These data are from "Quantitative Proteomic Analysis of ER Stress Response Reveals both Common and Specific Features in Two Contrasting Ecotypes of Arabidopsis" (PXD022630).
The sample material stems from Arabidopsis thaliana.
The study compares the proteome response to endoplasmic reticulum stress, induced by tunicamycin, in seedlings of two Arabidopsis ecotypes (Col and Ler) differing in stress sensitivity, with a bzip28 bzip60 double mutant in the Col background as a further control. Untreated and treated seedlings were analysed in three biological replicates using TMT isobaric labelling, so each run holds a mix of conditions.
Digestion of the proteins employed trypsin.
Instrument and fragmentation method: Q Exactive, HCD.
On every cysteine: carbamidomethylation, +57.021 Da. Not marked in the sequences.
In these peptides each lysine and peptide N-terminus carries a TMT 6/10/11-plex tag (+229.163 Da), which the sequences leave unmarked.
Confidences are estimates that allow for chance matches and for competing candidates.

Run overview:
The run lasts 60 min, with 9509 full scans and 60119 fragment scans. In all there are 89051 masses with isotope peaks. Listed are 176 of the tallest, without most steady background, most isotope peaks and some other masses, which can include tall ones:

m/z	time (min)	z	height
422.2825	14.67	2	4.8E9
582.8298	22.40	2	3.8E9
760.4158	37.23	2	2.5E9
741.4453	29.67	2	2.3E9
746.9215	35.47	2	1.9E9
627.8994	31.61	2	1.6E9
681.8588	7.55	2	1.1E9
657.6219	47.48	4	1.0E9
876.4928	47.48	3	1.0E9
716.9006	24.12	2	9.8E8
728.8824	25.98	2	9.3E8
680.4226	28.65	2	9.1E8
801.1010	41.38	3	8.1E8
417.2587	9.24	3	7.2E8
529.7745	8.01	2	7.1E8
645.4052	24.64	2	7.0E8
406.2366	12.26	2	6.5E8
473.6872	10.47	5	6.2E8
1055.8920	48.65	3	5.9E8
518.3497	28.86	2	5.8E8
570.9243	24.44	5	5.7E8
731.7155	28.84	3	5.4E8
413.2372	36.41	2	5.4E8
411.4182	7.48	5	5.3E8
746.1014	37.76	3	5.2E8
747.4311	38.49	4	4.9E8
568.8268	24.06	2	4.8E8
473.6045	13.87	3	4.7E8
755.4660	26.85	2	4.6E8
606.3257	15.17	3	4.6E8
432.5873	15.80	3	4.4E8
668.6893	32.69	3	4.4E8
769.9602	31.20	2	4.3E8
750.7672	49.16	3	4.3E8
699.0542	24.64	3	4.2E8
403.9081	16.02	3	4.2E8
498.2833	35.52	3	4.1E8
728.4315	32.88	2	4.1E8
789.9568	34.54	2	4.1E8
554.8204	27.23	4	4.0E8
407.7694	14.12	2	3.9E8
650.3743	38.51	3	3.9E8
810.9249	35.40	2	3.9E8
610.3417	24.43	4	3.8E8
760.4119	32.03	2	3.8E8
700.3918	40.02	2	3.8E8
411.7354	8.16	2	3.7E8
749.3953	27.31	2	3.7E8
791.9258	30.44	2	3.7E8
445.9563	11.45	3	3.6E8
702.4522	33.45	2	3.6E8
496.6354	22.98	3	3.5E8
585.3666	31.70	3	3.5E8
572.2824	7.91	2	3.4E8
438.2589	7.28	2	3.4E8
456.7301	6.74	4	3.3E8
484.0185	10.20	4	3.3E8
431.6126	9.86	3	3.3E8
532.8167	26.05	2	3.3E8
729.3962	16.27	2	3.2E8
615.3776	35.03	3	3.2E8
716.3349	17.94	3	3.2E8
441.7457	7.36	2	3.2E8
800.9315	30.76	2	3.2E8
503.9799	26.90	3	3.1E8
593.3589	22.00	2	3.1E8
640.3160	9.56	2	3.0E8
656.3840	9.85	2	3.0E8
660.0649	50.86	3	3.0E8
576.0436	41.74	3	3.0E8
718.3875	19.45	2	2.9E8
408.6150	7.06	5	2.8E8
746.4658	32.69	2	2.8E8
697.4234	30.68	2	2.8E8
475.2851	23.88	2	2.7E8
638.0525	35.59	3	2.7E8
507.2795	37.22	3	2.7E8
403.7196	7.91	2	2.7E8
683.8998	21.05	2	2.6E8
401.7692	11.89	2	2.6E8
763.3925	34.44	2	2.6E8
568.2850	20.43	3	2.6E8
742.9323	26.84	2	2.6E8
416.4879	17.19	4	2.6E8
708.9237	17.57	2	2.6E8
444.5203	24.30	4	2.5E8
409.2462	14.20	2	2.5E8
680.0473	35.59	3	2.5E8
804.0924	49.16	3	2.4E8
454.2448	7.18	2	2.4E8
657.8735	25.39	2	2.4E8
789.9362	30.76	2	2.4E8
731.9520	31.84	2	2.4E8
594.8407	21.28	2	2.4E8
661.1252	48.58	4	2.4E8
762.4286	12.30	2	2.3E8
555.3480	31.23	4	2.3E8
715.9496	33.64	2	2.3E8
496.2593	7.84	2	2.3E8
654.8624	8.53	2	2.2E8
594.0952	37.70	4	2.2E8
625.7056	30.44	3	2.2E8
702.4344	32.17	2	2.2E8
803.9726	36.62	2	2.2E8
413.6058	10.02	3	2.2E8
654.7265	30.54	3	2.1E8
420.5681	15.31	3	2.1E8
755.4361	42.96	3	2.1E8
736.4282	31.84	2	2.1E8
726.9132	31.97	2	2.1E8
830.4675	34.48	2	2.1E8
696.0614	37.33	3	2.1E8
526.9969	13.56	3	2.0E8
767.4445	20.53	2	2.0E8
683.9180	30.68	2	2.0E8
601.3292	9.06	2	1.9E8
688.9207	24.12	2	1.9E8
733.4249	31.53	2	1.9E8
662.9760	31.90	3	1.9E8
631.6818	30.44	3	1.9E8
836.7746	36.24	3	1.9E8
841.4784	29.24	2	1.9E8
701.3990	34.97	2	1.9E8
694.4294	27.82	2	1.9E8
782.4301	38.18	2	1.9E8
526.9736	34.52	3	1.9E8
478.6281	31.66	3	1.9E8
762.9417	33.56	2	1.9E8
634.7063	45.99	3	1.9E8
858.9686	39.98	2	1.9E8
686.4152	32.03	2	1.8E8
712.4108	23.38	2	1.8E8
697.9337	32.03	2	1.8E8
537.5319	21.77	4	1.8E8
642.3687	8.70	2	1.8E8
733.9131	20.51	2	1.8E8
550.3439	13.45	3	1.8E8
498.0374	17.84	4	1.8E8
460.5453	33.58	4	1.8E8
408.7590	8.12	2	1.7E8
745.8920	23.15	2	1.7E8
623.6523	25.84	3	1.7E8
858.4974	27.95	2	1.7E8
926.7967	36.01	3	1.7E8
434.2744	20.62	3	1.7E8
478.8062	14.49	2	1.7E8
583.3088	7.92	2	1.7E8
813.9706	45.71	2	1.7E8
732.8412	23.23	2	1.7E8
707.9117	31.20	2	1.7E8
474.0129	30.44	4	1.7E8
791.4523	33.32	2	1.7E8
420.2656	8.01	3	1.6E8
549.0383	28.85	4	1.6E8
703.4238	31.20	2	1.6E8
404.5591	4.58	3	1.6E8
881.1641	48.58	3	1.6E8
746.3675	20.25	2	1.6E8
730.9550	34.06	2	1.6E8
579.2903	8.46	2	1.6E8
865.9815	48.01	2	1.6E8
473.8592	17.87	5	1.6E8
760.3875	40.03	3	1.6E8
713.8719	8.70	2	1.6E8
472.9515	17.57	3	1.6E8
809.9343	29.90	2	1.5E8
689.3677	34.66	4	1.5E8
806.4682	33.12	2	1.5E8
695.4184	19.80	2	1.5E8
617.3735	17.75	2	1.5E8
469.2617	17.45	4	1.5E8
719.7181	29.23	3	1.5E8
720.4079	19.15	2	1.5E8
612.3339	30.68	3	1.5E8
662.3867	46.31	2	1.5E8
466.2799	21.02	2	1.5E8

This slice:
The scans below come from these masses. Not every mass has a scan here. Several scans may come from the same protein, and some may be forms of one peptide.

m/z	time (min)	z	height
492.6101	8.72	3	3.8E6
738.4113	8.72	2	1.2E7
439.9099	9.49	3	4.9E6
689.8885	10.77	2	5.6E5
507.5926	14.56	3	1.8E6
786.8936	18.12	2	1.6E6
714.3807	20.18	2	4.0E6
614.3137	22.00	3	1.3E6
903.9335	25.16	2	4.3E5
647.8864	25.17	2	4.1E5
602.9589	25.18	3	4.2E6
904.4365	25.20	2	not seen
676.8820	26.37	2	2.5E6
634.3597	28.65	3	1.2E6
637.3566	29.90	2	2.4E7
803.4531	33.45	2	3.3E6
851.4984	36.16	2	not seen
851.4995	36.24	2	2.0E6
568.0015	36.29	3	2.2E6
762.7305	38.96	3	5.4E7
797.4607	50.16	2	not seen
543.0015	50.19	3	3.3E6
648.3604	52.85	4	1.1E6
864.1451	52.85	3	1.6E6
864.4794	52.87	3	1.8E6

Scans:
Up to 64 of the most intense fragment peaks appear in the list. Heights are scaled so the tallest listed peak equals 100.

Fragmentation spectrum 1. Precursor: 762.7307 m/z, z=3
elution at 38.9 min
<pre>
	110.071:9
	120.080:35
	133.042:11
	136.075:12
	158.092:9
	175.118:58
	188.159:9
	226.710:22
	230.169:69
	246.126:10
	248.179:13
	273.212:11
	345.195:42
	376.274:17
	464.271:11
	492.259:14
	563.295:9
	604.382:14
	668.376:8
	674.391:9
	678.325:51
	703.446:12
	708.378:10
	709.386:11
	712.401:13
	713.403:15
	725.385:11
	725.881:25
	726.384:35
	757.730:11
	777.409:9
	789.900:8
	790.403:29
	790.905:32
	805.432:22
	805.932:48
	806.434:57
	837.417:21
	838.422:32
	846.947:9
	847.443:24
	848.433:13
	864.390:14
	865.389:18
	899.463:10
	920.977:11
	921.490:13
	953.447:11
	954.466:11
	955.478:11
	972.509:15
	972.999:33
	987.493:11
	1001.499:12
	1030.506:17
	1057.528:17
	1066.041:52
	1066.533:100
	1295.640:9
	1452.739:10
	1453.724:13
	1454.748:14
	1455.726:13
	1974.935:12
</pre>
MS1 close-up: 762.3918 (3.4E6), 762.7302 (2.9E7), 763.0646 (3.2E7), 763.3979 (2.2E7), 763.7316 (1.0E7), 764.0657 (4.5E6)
Peaks accounted for: 175.12: y1+ +R | 708.38: y5+ | 837.42: y6+ +E | 345.20: b1+ +D | 492.26: b2+ +F | 563.30: b3+ +A | 678.33: b4+ +D | 864.39: b6+ +GE | 725.39: b9++ +LKD | 789.90: b10++ +E | 158.09: y1-NH3+ | 464.27: a2+ | 120.08: imm(F) | 133.04: imm(C(cam)) | 230.17: whole tag
ID: DFADGELKDELFCIR [99%]

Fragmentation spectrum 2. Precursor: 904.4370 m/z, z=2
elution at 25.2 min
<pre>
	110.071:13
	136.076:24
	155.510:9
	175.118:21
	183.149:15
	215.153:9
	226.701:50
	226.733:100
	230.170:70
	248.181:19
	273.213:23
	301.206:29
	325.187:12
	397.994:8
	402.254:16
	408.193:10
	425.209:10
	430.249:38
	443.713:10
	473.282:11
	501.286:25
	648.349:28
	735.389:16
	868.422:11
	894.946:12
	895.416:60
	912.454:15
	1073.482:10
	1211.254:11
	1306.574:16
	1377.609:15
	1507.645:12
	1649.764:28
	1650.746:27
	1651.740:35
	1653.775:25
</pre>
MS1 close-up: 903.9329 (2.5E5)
Peaks accounted for: 175.12: y1+ +R | 425.21: y3+ +YS | 408.19: y6++ +INY | 912.45: y7+ +P | 1306.57: y10+ +FSC | 1377.61: y11+ +A | 301.21: b1+ +A | 430.25: b2+ +E | 501.29: b3+ +A | 648.35: b4+ +F | 735.39: b5+ +S | 895.42: b6+ +C | 273.21: a1+ | 402.25: a2+ | 473.28: a3+ | 894.95: p-H2O++ | 325.19: internal PIN | 136.08: imm(Y) | 230.17: whole tag
ID: AEAFSCPINYYSR as its M+1 isotope [99%]

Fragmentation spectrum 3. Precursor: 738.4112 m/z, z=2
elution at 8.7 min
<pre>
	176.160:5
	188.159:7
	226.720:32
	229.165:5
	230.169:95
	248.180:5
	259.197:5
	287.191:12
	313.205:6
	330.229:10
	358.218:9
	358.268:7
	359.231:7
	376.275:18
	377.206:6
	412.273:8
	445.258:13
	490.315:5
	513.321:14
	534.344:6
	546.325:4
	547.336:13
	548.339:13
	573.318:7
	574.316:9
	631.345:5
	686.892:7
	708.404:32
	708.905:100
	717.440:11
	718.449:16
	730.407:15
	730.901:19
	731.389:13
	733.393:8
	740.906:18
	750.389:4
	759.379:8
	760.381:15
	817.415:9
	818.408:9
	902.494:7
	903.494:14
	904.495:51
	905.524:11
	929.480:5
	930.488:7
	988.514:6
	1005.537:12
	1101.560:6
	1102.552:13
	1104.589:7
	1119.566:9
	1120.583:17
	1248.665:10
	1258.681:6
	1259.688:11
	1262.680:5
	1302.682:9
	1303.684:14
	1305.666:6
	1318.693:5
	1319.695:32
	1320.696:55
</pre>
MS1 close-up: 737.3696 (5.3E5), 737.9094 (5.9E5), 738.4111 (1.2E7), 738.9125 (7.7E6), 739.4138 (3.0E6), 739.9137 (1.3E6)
Peaks accounted for: 376.28: y1+ +K | 490.32: y2+ +N | 547.34: y3+ +G | 717.44: y5+ +GL | 359.23: y5++ | 903.49: y7+ +GE | 287.19: b1+ +G | 358.22: b2+ +A | 445.26: b3+ +S | 573.32: b4+ +Q | 759.38: b6+ +GE | 929.48: b8+ +GL | 358.27: y1-H2O+ | 1101.56: y9-NH3+ | 259.20: a1+ | 330.23: a2+ | 731.39: a6+ | 230.17: whole tag
ID: GASQGEGLGNK [99%]

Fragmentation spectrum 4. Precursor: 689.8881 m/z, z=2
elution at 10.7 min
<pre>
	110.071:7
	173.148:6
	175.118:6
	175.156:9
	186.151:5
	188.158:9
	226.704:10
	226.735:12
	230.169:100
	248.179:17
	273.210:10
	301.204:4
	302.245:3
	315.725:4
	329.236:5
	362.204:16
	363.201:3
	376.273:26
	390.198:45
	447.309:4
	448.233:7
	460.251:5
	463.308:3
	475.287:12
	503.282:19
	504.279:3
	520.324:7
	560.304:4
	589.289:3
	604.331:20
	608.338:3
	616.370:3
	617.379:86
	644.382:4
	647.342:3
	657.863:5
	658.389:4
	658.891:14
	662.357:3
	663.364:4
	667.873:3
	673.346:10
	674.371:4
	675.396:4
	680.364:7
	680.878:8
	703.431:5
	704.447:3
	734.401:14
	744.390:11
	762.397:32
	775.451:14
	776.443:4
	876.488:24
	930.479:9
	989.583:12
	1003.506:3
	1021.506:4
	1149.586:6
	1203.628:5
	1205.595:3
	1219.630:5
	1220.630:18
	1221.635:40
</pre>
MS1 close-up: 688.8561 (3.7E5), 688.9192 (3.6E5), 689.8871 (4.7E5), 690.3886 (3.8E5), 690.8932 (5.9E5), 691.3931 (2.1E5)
Peaks accounted for: 376.27: y1+ +K | 463.31: y2+ +S | 520.32: y3+ +G | 617.38: y4+ +P | 775.45: y6+ +SA | 876.49: y7+ +T | 989.58: y8+ +I | 390.20: b1+ +C | 503.28: b2+ +I | 604.33: b3+ +T | 762.40: b5+ +SA | 1003.51: b8+ +PGS | 673.35: b4-H2O+ | 744.39: b5-H2O+ | 362.20: a1+ | 475.29: a2+ | 734.40: a5+ | 680.88: p-H2O++ | 230.17: whole tag | 363.20: a1+ isotope | 504.28: b2+ isotope | 776.44: y6+ isotope
ID: CITSAPGSK [99%]

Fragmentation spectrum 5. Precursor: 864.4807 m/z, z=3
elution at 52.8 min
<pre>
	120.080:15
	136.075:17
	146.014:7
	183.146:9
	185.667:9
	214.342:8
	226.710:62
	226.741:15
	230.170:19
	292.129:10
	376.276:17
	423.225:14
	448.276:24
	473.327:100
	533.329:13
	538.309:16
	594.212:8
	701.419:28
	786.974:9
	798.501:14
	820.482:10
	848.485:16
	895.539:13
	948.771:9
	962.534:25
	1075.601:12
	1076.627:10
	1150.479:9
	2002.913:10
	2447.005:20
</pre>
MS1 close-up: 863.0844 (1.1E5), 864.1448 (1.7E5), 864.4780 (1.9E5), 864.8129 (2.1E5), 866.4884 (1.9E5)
Peaks accounted for: 376.28: y1+ +K | 473.33: y2+ +P | 798.50: y5+ +PLD | 895.54: y6+ +P | 448.28: y6++ | 533.33: b3+ +FVG | 701.42: b5+ +PA | 848.49: b6+ +F | 962.53: b7+ +N | 1075.60: b8+ +L | 820.48: a6+ | 292.13: internal YQ | 423.23: internal PPLD | 120.08: imm(F) | 136.08: imm(Y) | 230.17: whole tag
ID: FVGPAFNLYQLDTPPLDPK as its M+1 isotope [99%]

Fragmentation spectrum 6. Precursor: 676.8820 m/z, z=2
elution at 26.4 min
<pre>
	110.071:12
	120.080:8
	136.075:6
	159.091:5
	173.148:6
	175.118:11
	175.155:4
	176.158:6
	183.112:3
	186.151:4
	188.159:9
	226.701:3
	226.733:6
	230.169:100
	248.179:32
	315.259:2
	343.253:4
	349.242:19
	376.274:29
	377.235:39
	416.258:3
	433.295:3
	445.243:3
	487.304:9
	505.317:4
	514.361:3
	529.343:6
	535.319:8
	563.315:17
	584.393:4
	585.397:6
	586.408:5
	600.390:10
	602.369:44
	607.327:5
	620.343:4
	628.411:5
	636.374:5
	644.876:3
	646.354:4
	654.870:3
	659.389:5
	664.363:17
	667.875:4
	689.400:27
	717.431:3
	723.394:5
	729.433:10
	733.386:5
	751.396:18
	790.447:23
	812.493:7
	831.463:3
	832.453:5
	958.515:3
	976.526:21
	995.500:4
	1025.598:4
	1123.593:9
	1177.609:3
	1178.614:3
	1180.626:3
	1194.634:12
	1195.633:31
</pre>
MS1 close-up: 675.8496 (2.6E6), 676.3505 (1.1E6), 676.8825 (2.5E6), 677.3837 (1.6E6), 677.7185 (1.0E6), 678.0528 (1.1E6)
Peaks accounted for: 376.27: y1+ +K | 505.32: y2+ +E | 602.37: y3+ +P | 689.40: y4+ +S | 790.45: y5+ +T | 976.53: y6+ +W | 377.24: b1+ +F | 563.32: b2+ +W | 664.36: b3+ +T | 751.40: b4+ +S | 487.30: y2-H2O+ | 958.52: y6-H2O+ | 646.35: b3-H2O+ | 733.39: b4-H2O+ | 349.24: a1+ | 535.32: a2+ | 636.37: a3+ | 723.39: a4+ | 667.88: p-H2O++ | 120.08: imm(F) | 159.09: imm(W) | 230.17: whole tag
ID: FWTSPEK [99%]

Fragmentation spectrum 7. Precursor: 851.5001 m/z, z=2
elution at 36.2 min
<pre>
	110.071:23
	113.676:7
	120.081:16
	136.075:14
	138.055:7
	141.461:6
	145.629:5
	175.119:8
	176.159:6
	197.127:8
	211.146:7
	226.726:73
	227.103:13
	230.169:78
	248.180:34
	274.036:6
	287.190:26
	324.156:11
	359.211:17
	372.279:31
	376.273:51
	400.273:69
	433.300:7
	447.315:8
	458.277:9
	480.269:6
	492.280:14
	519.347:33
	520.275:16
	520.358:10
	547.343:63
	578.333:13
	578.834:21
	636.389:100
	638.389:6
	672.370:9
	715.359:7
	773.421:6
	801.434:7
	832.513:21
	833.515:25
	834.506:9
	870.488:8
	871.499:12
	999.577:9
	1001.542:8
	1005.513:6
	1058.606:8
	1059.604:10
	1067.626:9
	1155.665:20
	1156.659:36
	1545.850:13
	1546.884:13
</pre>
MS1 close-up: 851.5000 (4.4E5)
Peaks accounted for: 376.27: y1+ +K | 636.39: y3+ +PY | 832.51: y5+ +PV | 1058.61: y7+ +PE | 1155.67: y8+ +P | 578.33: y8++ | 287.19: b1+ +G | 400.27: b2+ +L | 547.34: b3+ +F | 870.49: b6+ +PPE | 372.28: a2+ | 519.35: a3+ | 197.13: internal PV | 227.10: internal PE | 324.16: internal PPE | 520.28: internal PPEPV | 120.08: imm(F) | 136.08: imm(Y) | 230.17: whole tag | 520.36: a3+ isotope | 1059.60: y7+ isotope
ID: GLFPPEPVPYK [99%]

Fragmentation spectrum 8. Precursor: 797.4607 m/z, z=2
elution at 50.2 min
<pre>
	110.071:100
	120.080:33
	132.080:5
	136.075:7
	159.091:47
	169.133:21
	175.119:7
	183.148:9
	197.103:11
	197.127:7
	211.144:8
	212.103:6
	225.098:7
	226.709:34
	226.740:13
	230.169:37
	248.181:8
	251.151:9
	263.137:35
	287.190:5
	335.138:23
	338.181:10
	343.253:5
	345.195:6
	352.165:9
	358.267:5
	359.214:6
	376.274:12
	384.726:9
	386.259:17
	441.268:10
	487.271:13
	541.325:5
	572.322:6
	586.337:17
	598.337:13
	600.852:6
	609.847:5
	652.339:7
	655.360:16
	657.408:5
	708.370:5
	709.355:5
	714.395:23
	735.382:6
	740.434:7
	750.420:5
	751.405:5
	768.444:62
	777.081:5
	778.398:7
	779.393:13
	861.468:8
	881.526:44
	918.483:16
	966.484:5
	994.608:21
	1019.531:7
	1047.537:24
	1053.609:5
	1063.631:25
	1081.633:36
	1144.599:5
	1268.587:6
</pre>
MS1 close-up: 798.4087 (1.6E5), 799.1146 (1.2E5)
Peaks accounted for: 263.14: y2+ +PF | 287.19: b1+ +G | 386.26: b2+ +V | 598.34: b4+ +PD | 655.36: b5+ +G | 768.44: b6+ +L | 881.53: b7+ +I | 994.61: b8+ +I | 1081.63: b9+ +S | 609.85: b10++ +H | 1063.63: b9-H2O+ | 600.85: b10-H2O++ | 358.27: a2+ | 169.13: internal VP-CO | 183.15: internal LP-CO | 197.10: internal SH-CO | 197.13: internal VP | 211.14: internal LP | 225.10: internal SH | 251.15: internal HL | 338.18: internal ISH | 110.07: imm(H) | 120.08: imm(F) | 230.17: whole tag
ID: GVPDGLIISHLPF [99%]

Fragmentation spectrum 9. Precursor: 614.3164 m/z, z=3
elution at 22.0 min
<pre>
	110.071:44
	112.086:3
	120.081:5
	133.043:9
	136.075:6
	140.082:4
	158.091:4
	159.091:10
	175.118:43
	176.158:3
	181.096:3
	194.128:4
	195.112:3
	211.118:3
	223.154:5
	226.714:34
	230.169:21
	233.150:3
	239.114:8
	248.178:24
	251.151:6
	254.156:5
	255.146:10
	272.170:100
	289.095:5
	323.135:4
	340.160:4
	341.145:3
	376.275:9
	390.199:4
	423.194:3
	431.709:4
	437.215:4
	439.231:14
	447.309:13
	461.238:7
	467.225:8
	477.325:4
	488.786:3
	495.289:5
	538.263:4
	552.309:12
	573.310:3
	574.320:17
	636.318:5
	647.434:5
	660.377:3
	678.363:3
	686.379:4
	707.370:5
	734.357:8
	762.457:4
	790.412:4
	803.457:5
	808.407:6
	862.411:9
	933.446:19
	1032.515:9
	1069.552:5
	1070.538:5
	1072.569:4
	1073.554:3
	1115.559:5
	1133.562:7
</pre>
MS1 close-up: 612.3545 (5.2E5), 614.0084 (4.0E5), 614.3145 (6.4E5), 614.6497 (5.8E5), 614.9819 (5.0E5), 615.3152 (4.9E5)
Peaks accounted for: 175.12: y1+ +R | 272.17: y2+ +P | 390.20: b1+ +C | 461.24: b2+ +A | 574.32: b3+ +L | 734.36: b4+ +C | 862.41: b5+ +Q | 933.45: b6+ +A | 1032.52: b7+ +V | 1133.56: b8+ +T | 158.09: y1-NH3+ | 254.16: y2-H2O+ | 255.15: y2-NH3+ | 1115.56: b8-H2O+ | 211.12: internal TH-CO | 223.15: internal HI-CO | 239.11: internal TH | 251.15: internal HI | 289.10: internal CQ | 437.22: internal HIAD | 110.07: imm(H) | 112.09: imm(R-NH3) | 133.04: imm(C(cam)) | 230.17: whole tag
ID: CALCQAVTHIADPR [99%]

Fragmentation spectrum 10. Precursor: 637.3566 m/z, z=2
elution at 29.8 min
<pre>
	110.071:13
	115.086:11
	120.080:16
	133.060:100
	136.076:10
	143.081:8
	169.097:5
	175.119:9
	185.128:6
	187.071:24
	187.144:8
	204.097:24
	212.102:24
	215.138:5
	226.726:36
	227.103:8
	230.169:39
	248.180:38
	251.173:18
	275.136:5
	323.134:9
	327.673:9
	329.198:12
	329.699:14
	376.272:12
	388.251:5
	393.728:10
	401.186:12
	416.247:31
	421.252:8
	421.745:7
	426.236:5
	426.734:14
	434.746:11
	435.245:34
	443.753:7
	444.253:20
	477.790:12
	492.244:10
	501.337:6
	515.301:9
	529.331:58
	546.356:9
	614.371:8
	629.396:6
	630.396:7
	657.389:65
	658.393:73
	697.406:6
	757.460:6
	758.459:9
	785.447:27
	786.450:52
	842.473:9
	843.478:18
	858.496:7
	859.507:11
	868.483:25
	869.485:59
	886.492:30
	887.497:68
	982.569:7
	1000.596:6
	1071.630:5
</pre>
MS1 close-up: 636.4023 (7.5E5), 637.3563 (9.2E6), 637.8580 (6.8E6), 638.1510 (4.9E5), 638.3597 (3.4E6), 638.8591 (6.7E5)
Peaks accounted for: no assignments
ID: no confident match

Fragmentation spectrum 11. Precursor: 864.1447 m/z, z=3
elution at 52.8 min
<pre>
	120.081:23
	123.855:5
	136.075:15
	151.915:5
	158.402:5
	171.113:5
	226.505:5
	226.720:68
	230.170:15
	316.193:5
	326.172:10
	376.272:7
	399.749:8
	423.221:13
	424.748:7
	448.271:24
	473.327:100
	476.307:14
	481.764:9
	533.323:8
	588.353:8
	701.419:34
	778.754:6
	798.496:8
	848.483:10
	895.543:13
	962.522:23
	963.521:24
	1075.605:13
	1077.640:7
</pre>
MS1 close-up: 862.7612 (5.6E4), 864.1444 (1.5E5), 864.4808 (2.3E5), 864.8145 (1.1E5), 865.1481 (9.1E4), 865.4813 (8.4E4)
Peaks accounted for: 376.27: y1+ +K | 473.33: y2+ +P | 588.35: y3+ +D | 798.50: y5+ +PL | 399.75: y5++ | 895.54: y6+ +P | 448.27: y6++ | 476.31: b2+ +FV | 533.32: b3+ +G | 701.42: b5+ +PA | 848.48: b6+ +F | 962.52: b7+ +N | 1075.61: b8+ +L | 326.17: internal PLD | 423.22: internal PPLD | 120.08: imm(F) | 136.08: imm(Y) | 230.17: whole tag | 963.52: b7+ isotope
ID: FVGPAFNLYQLDTPPLDPK [99%]

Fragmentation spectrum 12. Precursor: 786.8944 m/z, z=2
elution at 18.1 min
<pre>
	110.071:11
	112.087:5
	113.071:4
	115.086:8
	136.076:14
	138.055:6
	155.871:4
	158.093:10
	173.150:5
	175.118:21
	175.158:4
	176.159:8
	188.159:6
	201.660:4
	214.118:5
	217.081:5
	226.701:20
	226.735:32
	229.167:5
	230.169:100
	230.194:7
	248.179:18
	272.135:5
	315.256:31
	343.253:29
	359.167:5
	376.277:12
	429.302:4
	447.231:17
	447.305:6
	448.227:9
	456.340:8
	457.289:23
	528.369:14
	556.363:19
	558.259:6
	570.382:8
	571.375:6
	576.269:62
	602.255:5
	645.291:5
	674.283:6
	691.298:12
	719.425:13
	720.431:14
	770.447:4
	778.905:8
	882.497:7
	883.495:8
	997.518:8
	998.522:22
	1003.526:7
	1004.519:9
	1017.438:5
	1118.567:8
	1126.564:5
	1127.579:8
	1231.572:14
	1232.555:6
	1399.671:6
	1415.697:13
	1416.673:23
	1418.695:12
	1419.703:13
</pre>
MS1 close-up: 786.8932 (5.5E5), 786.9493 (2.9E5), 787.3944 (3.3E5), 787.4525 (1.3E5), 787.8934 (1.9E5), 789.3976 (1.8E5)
Peaks accounted for: 175.12: y1+ +R | 447.23: y5+ | 576.27: y6+ +E | 691.30: y7+ +N(deam) | 1017.44: y9+ +YY | 343.25: b1+ +I | 457.29: b2+ +N | 556.36: b3+ +V | 719.43: b4+ +Y | 882.50: b5+ +Y | 997.52: b6+ +N(deam) | 1126.56: b7+ +E | 158.09: y1-NH3+ | 272.14: y3-NH3+ | 359.17: y4-NH3+ | 558.26: y6-H2O+ | 674.28: y7-NH3+ | 315.26: a1+ | 429.30: a2+ | 528.37: a3+ | 112.09: imm(R-NH3) | 136.08: imm(Y) | 230.17: whole tag | 448.23: y5+ isotope | 883.50: b5+ isotope
ID: INVYYN(deam)EASGGR [99%]

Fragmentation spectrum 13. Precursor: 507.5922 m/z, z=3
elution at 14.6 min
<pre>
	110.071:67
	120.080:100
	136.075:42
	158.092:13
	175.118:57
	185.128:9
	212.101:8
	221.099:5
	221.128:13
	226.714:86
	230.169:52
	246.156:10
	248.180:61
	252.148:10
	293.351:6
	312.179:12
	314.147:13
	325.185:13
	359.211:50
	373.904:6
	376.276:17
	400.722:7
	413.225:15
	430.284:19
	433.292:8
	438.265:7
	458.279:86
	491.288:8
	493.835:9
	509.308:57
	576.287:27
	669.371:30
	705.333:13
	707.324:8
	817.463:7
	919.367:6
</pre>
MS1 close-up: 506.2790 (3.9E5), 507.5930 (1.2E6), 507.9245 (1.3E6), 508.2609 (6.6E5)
Peaks accounted for: 175.12: y1+ +R | 312.18: y2+ +H | 413.23: y3+ +T | 576.29: y4+ +Y | 705.33: y5+ +E | 359.21: b1+ +E | 458.28: b2+ +V | 669.37: b4+ +PN | 158.09: y1-NH3+ | 430.28: a2+ | 212.10: internal PN | 110.07: imm(H) | 120.08: imm(F) | 136.08: imm(Y) | 230.17: whole tag
ID: EVPNFEYTHR [99%]

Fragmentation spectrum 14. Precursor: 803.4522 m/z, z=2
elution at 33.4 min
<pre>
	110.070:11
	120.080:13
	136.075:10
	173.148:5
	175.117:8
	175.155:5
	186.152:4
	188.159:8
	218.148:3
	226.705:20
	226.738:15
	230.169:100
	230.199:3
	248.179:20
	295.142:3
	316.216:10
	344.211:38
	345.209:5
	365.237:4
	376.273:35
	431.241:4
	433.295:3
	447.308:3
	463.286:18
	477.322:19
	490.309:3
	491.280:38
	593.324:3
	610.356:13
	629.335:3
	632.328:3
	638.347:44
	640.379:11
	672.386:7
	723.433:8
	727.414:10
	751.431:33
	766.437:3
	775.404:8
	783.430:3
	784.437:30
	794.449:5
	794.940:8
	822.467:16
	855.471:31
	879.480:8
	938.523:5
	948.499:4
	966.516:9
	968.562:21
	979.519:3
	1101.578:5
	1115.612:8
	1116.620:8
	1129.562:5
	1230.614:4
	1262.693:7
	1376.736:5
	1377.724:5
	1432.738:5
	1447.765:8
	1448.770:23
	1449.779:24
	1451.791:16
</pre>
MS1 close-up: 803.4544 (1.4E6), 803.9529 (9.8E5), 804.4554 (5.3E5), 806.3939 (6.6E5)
Peaks accounted for: 376.27: y1+ +K | 477.32: y2+ +T | 640.38: y3+ +Y | 727.41: y4+ +S | 784.44: y5+ +G | 855.47: y6+ +A | 968.56: y7+ +L | 1115.61: y8+ +F | 1262.69: y9+ +F | 344.21: b1+ +N | 491.28: b2+ +F | 638.35: b3+ +F | 751.43: b4+ +L | 822.47: b5+ +A | 879.48: b6+ +G | 966.52: b7+ +S | 948.50: b7-H2O+ | 316.22: a1+ | 463.29: a2+ | 610.36: a3+ | 723.43: a4+ | 938.52: a7+ | 794.45: p-H2O++ | 794.94: p-NH3++ | 295.14: internal FF | 120.08: imm(F) | 136.08: imm(Y) | 230.17: whole tag | 345.21: b1+ isotope | 1116.62: y8+ isotope
ID: NFFLAGSYTK [99%]

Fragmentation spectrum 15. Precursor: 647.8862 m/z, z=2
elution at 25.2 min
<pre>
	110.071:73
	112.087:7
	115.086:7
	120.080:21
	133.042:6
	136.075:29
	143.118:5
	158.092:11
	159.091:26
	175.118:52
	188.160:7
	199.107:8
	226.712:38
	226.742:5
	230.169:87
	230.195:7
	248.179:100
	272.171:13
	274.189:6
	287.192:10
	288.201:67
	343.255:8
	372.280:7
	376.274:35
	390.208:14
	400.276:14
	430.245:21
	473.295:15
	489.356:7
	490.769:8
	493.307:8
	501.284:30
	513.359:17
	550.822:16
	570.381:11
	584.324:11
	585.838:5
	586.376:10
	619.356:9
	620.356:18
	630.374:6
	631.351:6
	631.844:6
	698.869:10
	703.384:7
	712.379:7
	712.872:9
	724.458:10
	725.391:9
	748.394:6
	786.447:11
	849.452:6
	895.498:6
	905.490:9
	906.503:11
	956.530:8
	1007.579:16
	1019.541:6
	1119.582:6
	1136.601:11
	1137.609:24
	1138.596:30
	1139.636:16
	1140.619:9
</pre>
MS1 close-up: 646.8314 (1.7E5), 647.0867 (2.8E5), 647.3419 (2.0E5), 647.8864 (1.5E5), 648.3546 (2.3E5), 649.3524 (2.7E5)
Peaks accounted for: 175.12: y1+ +R | 288.20: y2+ +L | 725.39: y7+ | 895.50: y9+ +LG | 287.19: b1+ +G | 400.28: b2+ +I | 513.36: b3+ +L | 570.38: b4+ +G | 724.46: b6+ +PG | 1007.58: b9+ +PAD | 158.09: y1-NH3+ | 372.28: a2+ | 112.09: imm(R-NH3) | 230.17: whole tag
ID: GILGPGPADLR [95%]

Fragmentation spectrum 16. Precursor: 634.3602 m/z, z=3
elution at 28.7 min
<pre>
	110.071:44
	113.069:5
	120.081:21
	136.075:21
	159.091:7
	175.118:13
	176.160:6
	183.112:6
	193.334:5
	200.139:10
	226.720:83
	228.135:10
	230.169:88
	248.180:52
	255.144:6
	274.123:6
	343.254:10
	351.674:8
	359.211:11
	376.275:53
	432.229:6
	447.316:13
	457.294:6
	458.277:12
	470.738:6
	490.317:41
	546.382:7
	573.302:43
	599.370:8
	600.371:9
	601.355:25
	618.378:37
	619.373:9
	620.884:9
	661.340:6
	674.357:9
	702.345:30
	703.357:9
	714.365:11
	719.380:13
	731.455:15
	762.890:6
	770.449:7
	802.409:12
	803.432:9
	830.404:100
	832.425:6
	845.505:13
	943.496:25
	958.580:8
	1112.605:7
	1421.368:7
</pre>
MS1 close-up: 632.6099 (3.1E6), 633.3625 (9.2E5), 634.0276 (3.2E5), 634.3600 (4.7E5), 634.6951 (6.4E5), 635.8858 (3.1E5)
Peaks accounted for: 376.28: y1+ +K | 490.32: y2+ +N | 618.38: y3+ +Q | 731.46: y4+ +I | 845.51: y5+ +N | 958.58: y6+ +L | 600.37: y8++ +QI | 359.21: b1+ +E | 458.28: b2+ +V | 573.30: b3+ +D | 702.35: b4+ +E | 830.40: b5+ +Q | 943.50: b6+ +I | 601.36: y3-NH3+ | 674.36: a4+ | 802.41: a5+ | 200.14: internal LN-CO | 228.14: internal LN | 230.17: whole tag | 619.37: y3+ isotope | 703.36: b4+ isotope
ID: EVDEQILNIQNK [99%]

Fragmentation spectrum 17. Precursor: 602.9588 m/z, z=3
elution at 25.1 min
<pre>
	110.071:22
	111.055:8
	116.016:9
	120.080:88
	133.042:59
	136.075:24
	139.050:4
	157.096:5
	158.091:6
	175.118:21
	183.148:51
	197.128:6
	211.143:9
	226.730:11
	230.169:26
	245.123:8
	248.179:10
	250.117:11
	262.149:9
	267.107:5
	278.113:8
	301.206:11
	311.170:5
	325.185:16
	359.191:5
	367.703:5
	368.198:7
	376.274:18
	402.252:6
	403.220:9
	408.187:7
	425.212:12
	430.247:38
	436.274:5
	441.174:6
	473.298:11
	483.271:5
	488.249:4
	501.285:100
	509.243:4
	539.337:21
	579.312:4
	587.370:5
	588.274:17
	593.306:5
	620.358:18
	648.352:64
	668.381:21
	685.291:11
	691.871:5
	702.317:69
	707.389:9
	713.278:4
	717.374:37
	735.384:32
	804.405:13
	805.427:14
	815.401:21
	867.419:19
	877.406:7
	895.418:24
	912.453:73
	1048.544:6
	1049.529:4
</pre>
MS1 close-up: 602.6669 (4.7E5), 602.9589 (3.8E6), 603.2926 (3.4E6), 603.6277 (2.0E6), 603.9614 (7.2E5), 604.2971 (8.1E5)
Peaks accounted for: 175.12: y1+ +R | 262.15: y2+ +S | 425.21: y3+ +Y | 588.27: y4+ +Y | 702.32: y5+ +N | 815.40: y6+ +I | 912.45: y7+ +P | 301.21: b1+ +A | 430.25: b2+ +E | 501.29: b3+ +A | 648.35: b4+ +F | 735.38: b5+ +S | 895.42: b6+ +C | 158.09: y1-NH3+ | 245.12: y2-NH3+ | 408.19: y3-NH3+ | 685.29: y5-NH3+ | 483.27: b3-H2O+ | 717.37: b5-H2O+ | 877.41: b6-H2O+ | 402.25: a2+ | 620.36: a4+ | 707.39: a5+ | 867.42: a6+ | 183.15: internal PI-CO | 211.14: internal PI | 250.12: internal NY-CO | 278.11: internal NY | 325.19: internal PIN | 441.17: internal NYY | 488.25: internal PINY | 120.08: imm(F) | 133.04: imm(C(cam)) | 136.08: imm(Y) | 230.17: whole tag
ID: AEAFSCPINYYSR [99%]

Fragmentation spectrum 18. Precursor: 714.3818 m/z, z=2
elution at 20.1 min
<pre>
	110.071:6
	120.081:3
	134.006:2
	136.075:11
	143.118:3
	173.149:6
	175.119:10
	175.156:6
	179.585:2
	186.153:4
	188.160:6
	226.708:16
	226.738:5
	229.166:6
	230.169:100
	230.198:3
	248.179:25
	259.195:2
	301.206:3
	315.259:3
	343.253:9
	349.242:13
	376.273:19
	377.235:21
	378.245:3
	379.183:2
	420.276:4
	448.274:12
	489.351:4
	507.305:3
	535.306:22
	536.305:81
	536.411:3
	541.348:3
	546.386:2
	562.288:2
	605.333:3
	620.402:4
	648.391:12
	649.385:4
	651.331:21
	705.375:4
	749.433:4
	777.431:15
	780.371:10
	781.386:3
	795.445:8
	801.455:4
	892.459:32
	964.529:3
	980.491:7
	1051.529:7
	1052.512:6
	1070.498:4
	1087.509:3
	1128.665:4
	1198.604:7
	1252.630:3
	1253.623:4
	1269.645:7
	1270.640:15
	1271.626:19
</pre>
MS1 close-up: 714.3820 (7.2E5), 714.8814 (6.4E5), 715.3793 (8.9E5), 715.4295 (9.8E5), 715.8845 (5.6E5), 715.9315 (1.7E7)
Peaks accounted for: 376.27: y1+ +K | 536.31: y2+ +C | 651.33: y3+ +N(deam) | 780.37: y4+ +E | 980.49: y6+ +SI | 1051.53: y7+ +A | 377.24: b1+ +F | 448.27: b2+ +A | 535.31: b3+ +S | 648.39: b4+ +I | 777.43: b5+ +E | 892.46: b6+ +N(deam) | 349.24: a1+ | 420.28: a2+ | 507.31: a3+ | 620.40: a4+ | 749.43: a5+ | 705.38: p-H2O++ | 120.08: imm(F) | 230.17: whole tag | 378.25: b1+ isotope | 649.39: b4+ isotope | 781.39: y4+ isotope
ID: FASIEN(deam)CK [99%]

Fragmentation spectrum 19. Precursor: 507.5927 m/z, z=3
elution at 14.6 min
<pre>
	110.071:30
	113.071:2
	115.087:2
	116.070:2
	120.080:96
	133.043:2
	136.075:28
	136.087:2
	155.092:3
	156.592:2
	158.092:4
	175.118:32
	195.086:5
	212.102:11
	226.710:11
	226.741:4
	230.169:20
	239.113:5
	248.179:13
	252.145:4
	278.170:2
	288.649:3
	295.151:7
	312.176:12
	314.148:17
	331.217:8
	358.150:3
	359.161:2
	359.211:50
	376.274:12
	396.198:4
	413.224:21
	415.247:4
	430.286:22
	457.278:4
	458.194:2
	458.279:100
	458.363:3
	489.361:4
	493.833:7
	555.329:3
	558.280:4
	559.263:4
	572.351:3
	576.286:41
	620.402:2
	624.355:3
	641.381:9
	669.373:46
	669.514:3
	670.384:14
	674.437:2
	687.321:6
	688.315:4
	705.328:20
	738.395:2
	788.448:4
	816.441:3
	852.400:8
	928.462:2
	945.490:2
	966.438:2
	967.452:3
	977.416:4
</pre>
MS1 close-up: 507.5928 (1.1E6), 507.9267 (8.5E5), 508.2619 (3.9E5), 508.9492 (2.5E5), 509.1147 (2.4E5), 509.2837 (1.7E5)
The same precursor as scan 13 and at about the same time. The peaks in common include that scan's b1+, b2+, b4+, y1+, y2+, y3+, y4+ and y5+.
Peaks accounted for: 175.12: y1+ +R | 312.18: y2+ +H | 156.59: y2++ | 413.22: y3+ +T | 576.29: y4+ +Y | 288.65: y4++ | 705.33: y5+ +E | 852.40: y6+ +F | 966.44: y7+ +N | 359.21: b1+ +E | 458.28: b2+ +V | 555.33: b3+ +P | 669.37: b4+ +N | 816.44: b5+ +F | 945.49: b6+ +E | 158.09: y1-NH3+ | 295.15: y2-NH3+ | 396.20: y3-NH3+ | 558.28: y4-H2O+ | 559.26: y4-NH3+ | 687.32: y5-H2O+ | 928.46: b6-NH3+ | 331.22: a1+ | 430.29: a2+ | 641.38: a4+ | 788.45: a5+ | 212.10: internal PN | 239.11: internal TH | 110.07: imm(H) | 120.08: imm(F) | 136.08: imm(Y) | 230.17: whole tag | 670.38: b4+ isotope | 688.32: y5-H2O+ isotope
ID: EVPNFEYTHR [99%]

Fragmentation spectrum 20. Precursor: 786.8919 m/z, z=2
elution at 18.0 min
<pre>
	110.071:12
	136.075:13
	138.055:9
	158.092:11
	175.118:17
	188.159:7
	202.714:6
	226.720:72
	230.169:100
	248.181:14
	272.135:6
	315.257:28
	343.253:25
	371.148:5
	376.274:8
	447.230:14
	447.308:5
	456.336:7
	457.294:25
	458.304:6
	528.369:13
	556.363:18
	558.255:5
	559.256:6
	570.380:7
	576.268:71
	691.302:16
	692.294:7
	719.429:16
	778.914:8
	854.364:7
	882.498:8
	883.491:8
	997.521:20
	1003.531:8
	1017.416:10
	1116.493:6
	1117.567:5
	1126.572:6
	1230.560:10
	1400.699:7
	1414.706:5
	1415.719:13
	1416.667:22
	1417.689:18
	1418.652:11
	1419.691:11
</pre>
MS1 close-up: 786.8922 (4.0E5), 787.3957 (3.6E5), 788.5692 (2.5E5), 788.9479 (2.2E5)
The same precursor as scan 12 and at about the same time. Recurring here: that scan's b5+, b6+, b7+, y1+, y5+, y6+, y7+ and y9+.
Peaks accounted for: 175.12: y1+ +R | 447.23: y5+ | 576.27: y6+ +E | 691.30: y7+ +N(deam) | 854.36: y8+ +Y | 1017.42: y9+ +Y | 1116.49: y10+ +V | 1230.56: y11+ +N | 343.25: b1+ +I | 457.29: b2+ +N | 556.36: b3+ +V | 719.43: b4+ +Y | 882.50: b5+ +Y | 997.52: b6+ +N(deam) | 1126.57: b7+ +E | 158.09: y1-NH3+ | 272.14: y3-NH3+ | 558.26: y6-H2O+ | 559.26: y6-NH3+ | 315.26: a1+ | 528.37: a3+ | 136.08: imm(Y) | 230.17: whole tag | 458.30: b2+ isotope | 692.29: y7+ isotope | 883.49: b5+ isotope
ID: INVYYN(deam)EASGGR [99%]

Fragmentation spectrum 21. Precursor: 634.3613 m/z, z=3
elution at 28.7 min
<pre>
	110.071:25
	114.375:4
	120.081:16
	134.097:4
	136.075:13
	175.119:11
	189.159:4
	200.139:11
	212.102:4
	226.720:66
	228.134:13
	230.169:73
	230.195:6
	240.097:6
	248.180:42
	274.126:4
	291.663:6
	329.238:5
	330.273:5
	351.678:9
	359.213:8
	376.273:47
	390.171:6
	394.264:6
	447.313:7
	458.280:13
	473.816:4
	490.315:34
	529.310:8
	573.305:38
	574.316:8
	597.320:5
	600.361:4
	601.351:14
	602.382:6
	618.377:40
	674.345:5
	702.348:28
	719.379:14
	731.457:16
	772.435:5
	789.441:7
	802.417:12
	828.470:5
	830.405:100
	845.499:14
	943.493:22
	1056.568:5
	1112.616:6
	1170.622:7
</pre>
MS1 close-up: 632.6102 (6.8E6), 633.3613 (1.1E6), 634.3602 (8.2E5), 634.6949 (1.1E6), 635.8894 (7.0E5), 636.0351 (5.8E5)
The same precursor as scan 16 and at about the same time. The peaks in common include that scan's b5+, b6+, y1+, y2+, y3+, y4+, y5+ and y8++.
Peaks accounted for: 376.27: y1+ +K | 490.32: y2+ +N | 618.38: y3+ +Q | 731.46: y4+ +I | 845.50: y5+ +N | 600.36: y8++ +QIL | 359.21: b1+ +E | 458.28: b2+ +V | 573.31: b3+ +D | 702.35: b4+ +E | 830.41: b5+ +Q | 943.49: b6+ +I | 1056.57: b7+ +L | 1170.62: b8+ +N | 601.35: y3-NH3+ | 828.47: y5-NH3+ | 674.35: a4+ | 802.42: a5+ | 200.14: internal LN-CO | 228.13: internal LN | 230.17: whole tag | 574.32: b3+ isotope
ID: EVDEQILNIQNK [99%]

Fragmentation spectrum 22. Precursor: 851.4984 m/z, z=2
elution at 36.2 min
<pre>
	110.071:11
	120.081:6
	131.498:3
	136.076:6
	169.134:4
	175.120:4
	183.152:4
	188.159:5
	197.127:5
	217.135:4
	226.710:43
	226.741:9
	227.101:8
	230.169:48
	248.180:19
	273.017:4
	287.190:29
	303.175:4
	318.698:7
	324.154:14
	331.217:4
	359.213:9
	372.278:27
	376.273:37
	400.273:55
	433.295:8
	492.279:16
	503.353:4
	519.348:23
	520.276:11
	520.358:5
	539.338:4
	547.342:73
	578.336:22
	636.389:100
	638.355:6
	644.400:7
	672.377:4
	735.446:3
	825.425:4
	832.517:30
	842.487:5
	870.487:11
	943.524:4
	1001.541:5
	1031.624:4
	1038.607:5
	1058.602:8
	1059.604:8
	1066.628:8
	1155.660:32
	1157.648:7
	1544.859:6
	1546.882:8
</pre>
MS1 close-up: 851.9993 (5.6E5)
Same precursor as scan 7 and at about the same time. Recurring here: scan 7's b3+, b6+, y1+, y3+, y5+, y7+, y8+ and y8++.
Peaks accounted for: 376.27: y1+ +K | 539.34: y2+ +Y | 636.39: y3+ +P | 735.45: y4+ +V | 832.52: y5+ +P | 1058.60: y7+ +PE | 1155.66: y8+ +P | 578.34: y8++ | 287.19: b1+ +G | 400.27: b2+ +L | 547.34: b3+ +F | 644.40: b4+ +P | 870.49: b6+ +PE | 1066.63: b8+ +PV | 372.28: a2+ | 519.35: a3+ | 1038.61: a8+ | 842.49: p-H2O++ | 169.13: internal PV-CO | 197.13: internal PV | 227.10: internal PE | 324.15: internal PPE | 520.28: internal PPEPV | 120.08: imm(F) | 136.08: imm(Y) | 230.17: whole tag | 520.36: a3+ isotope | 1059.60: y7+ isotope
ID: GLFPPEPVPYK [99%]

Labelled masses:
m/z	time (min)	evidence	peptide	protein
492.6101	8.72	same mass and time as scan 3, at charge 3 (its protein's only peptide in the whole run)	GASQGEGLGNK	ENGD-2 (rests on one peptide)
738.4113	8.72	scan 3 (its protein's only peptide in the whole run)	GASQGEGLGNK	ENGD-2 (rests on one peptide)
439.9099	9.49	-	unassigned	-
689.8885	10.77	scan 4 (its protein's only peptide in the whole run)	CITSAPGSK	TIM8 (rests on one peptide)
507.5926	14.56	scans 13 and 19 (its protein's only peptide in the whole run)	EVPNFEYTHR	AUG1 (rests on one peptide)
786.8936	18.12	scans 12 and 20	INVYYN(deam)EASGGR	TUBB5 (or a close relative)
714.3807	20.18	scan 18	FASIEN(deam)CK	RANBP1A (or a close relative)
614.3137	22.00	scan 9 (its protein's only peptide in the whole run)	CALCQAVTHIADPR	AMC1 (rests on one peptide)
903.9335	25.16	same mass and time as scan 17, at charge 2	AEAFSCPINYYSR	HPR2
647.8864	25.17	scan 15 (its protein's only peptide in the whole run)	GILGPGPADLR	At3g52210 (rests on one peptide)
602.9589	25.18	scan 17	AEAFSCPINYYSR	HPR2
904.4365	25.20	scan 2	AEAFSCPINYYSR as its M+1 isotope	HPR2
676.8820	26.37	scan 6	FWTSPEK	HPR2
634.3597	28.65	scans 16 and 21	EVDEQILNIQNK	TUBB5
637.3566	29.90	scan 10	unassigned	-
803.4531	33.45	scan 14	NFFLAGSYTK	ZDS1
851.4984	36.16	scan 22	GLFPPEPVPYK	ZDS1
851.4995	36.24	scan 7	GLFPPEPVPYK	ZDS1
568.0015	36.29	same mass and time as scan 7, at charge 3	GLFPPEPVPYK	ZDS1
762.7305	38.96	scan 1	DFADGELKDELFCIR	RANBP1A
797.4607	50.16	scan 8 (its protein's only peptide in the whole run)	GVPDGLIISHLPF	hypothetical protein (A0A7G2E270) (rests on one peptide)
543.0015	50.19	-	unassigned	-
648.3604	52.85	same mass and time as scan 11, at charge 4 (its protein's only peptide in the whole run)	FVGPAFNLYQLDTPPLDPK	Transmembrane protein (Q8LDU3) (rests on one peptide)
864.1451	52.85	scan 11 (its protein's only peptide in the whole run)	FVGPAFNLYQLDTPPLDPK	Transmembrane protein (Q8LDU3) (rests on one peptide)
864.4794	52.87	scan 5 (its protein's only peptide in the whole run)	FVGPAFNLYQLDTPPLDPK as its M+1 isotope	Transmembrane protein (Q8LDU3) (rests on one peptide)

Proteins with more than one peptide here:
- Scans 1 and 18: 2 peptides of Ran-binding protein 1 homolog a (RANBP1A, Q9LMK7). These scans cover residues 125-147 of its 228 residues. 1 of the peptides could also come from a close relative.
- Scans 2, 6 and 17: 2 peptides of Glyoxylate/hydroxypyruvate reductase A HPR2 (HPR2, Q9CA90). These scans cover residues 29-35 and 163-175 of its 313 residues.
- Scans 7, 14 and 22: 2 peptides of Zeta-carotene desaturase, chloroplastic/chromoplastic (ZDS1, Q38893). These scans cover residues 43-53 and 500-509 of its 558 residues.
- Scans 12, 16, 20 and 21: 2 peptides of Tubulin beta-5 chain (TUBB5, P29513). These scans cover residues 48-59 and 326-337 of its 449 residues. 1 of the peptides could also come from a close relative.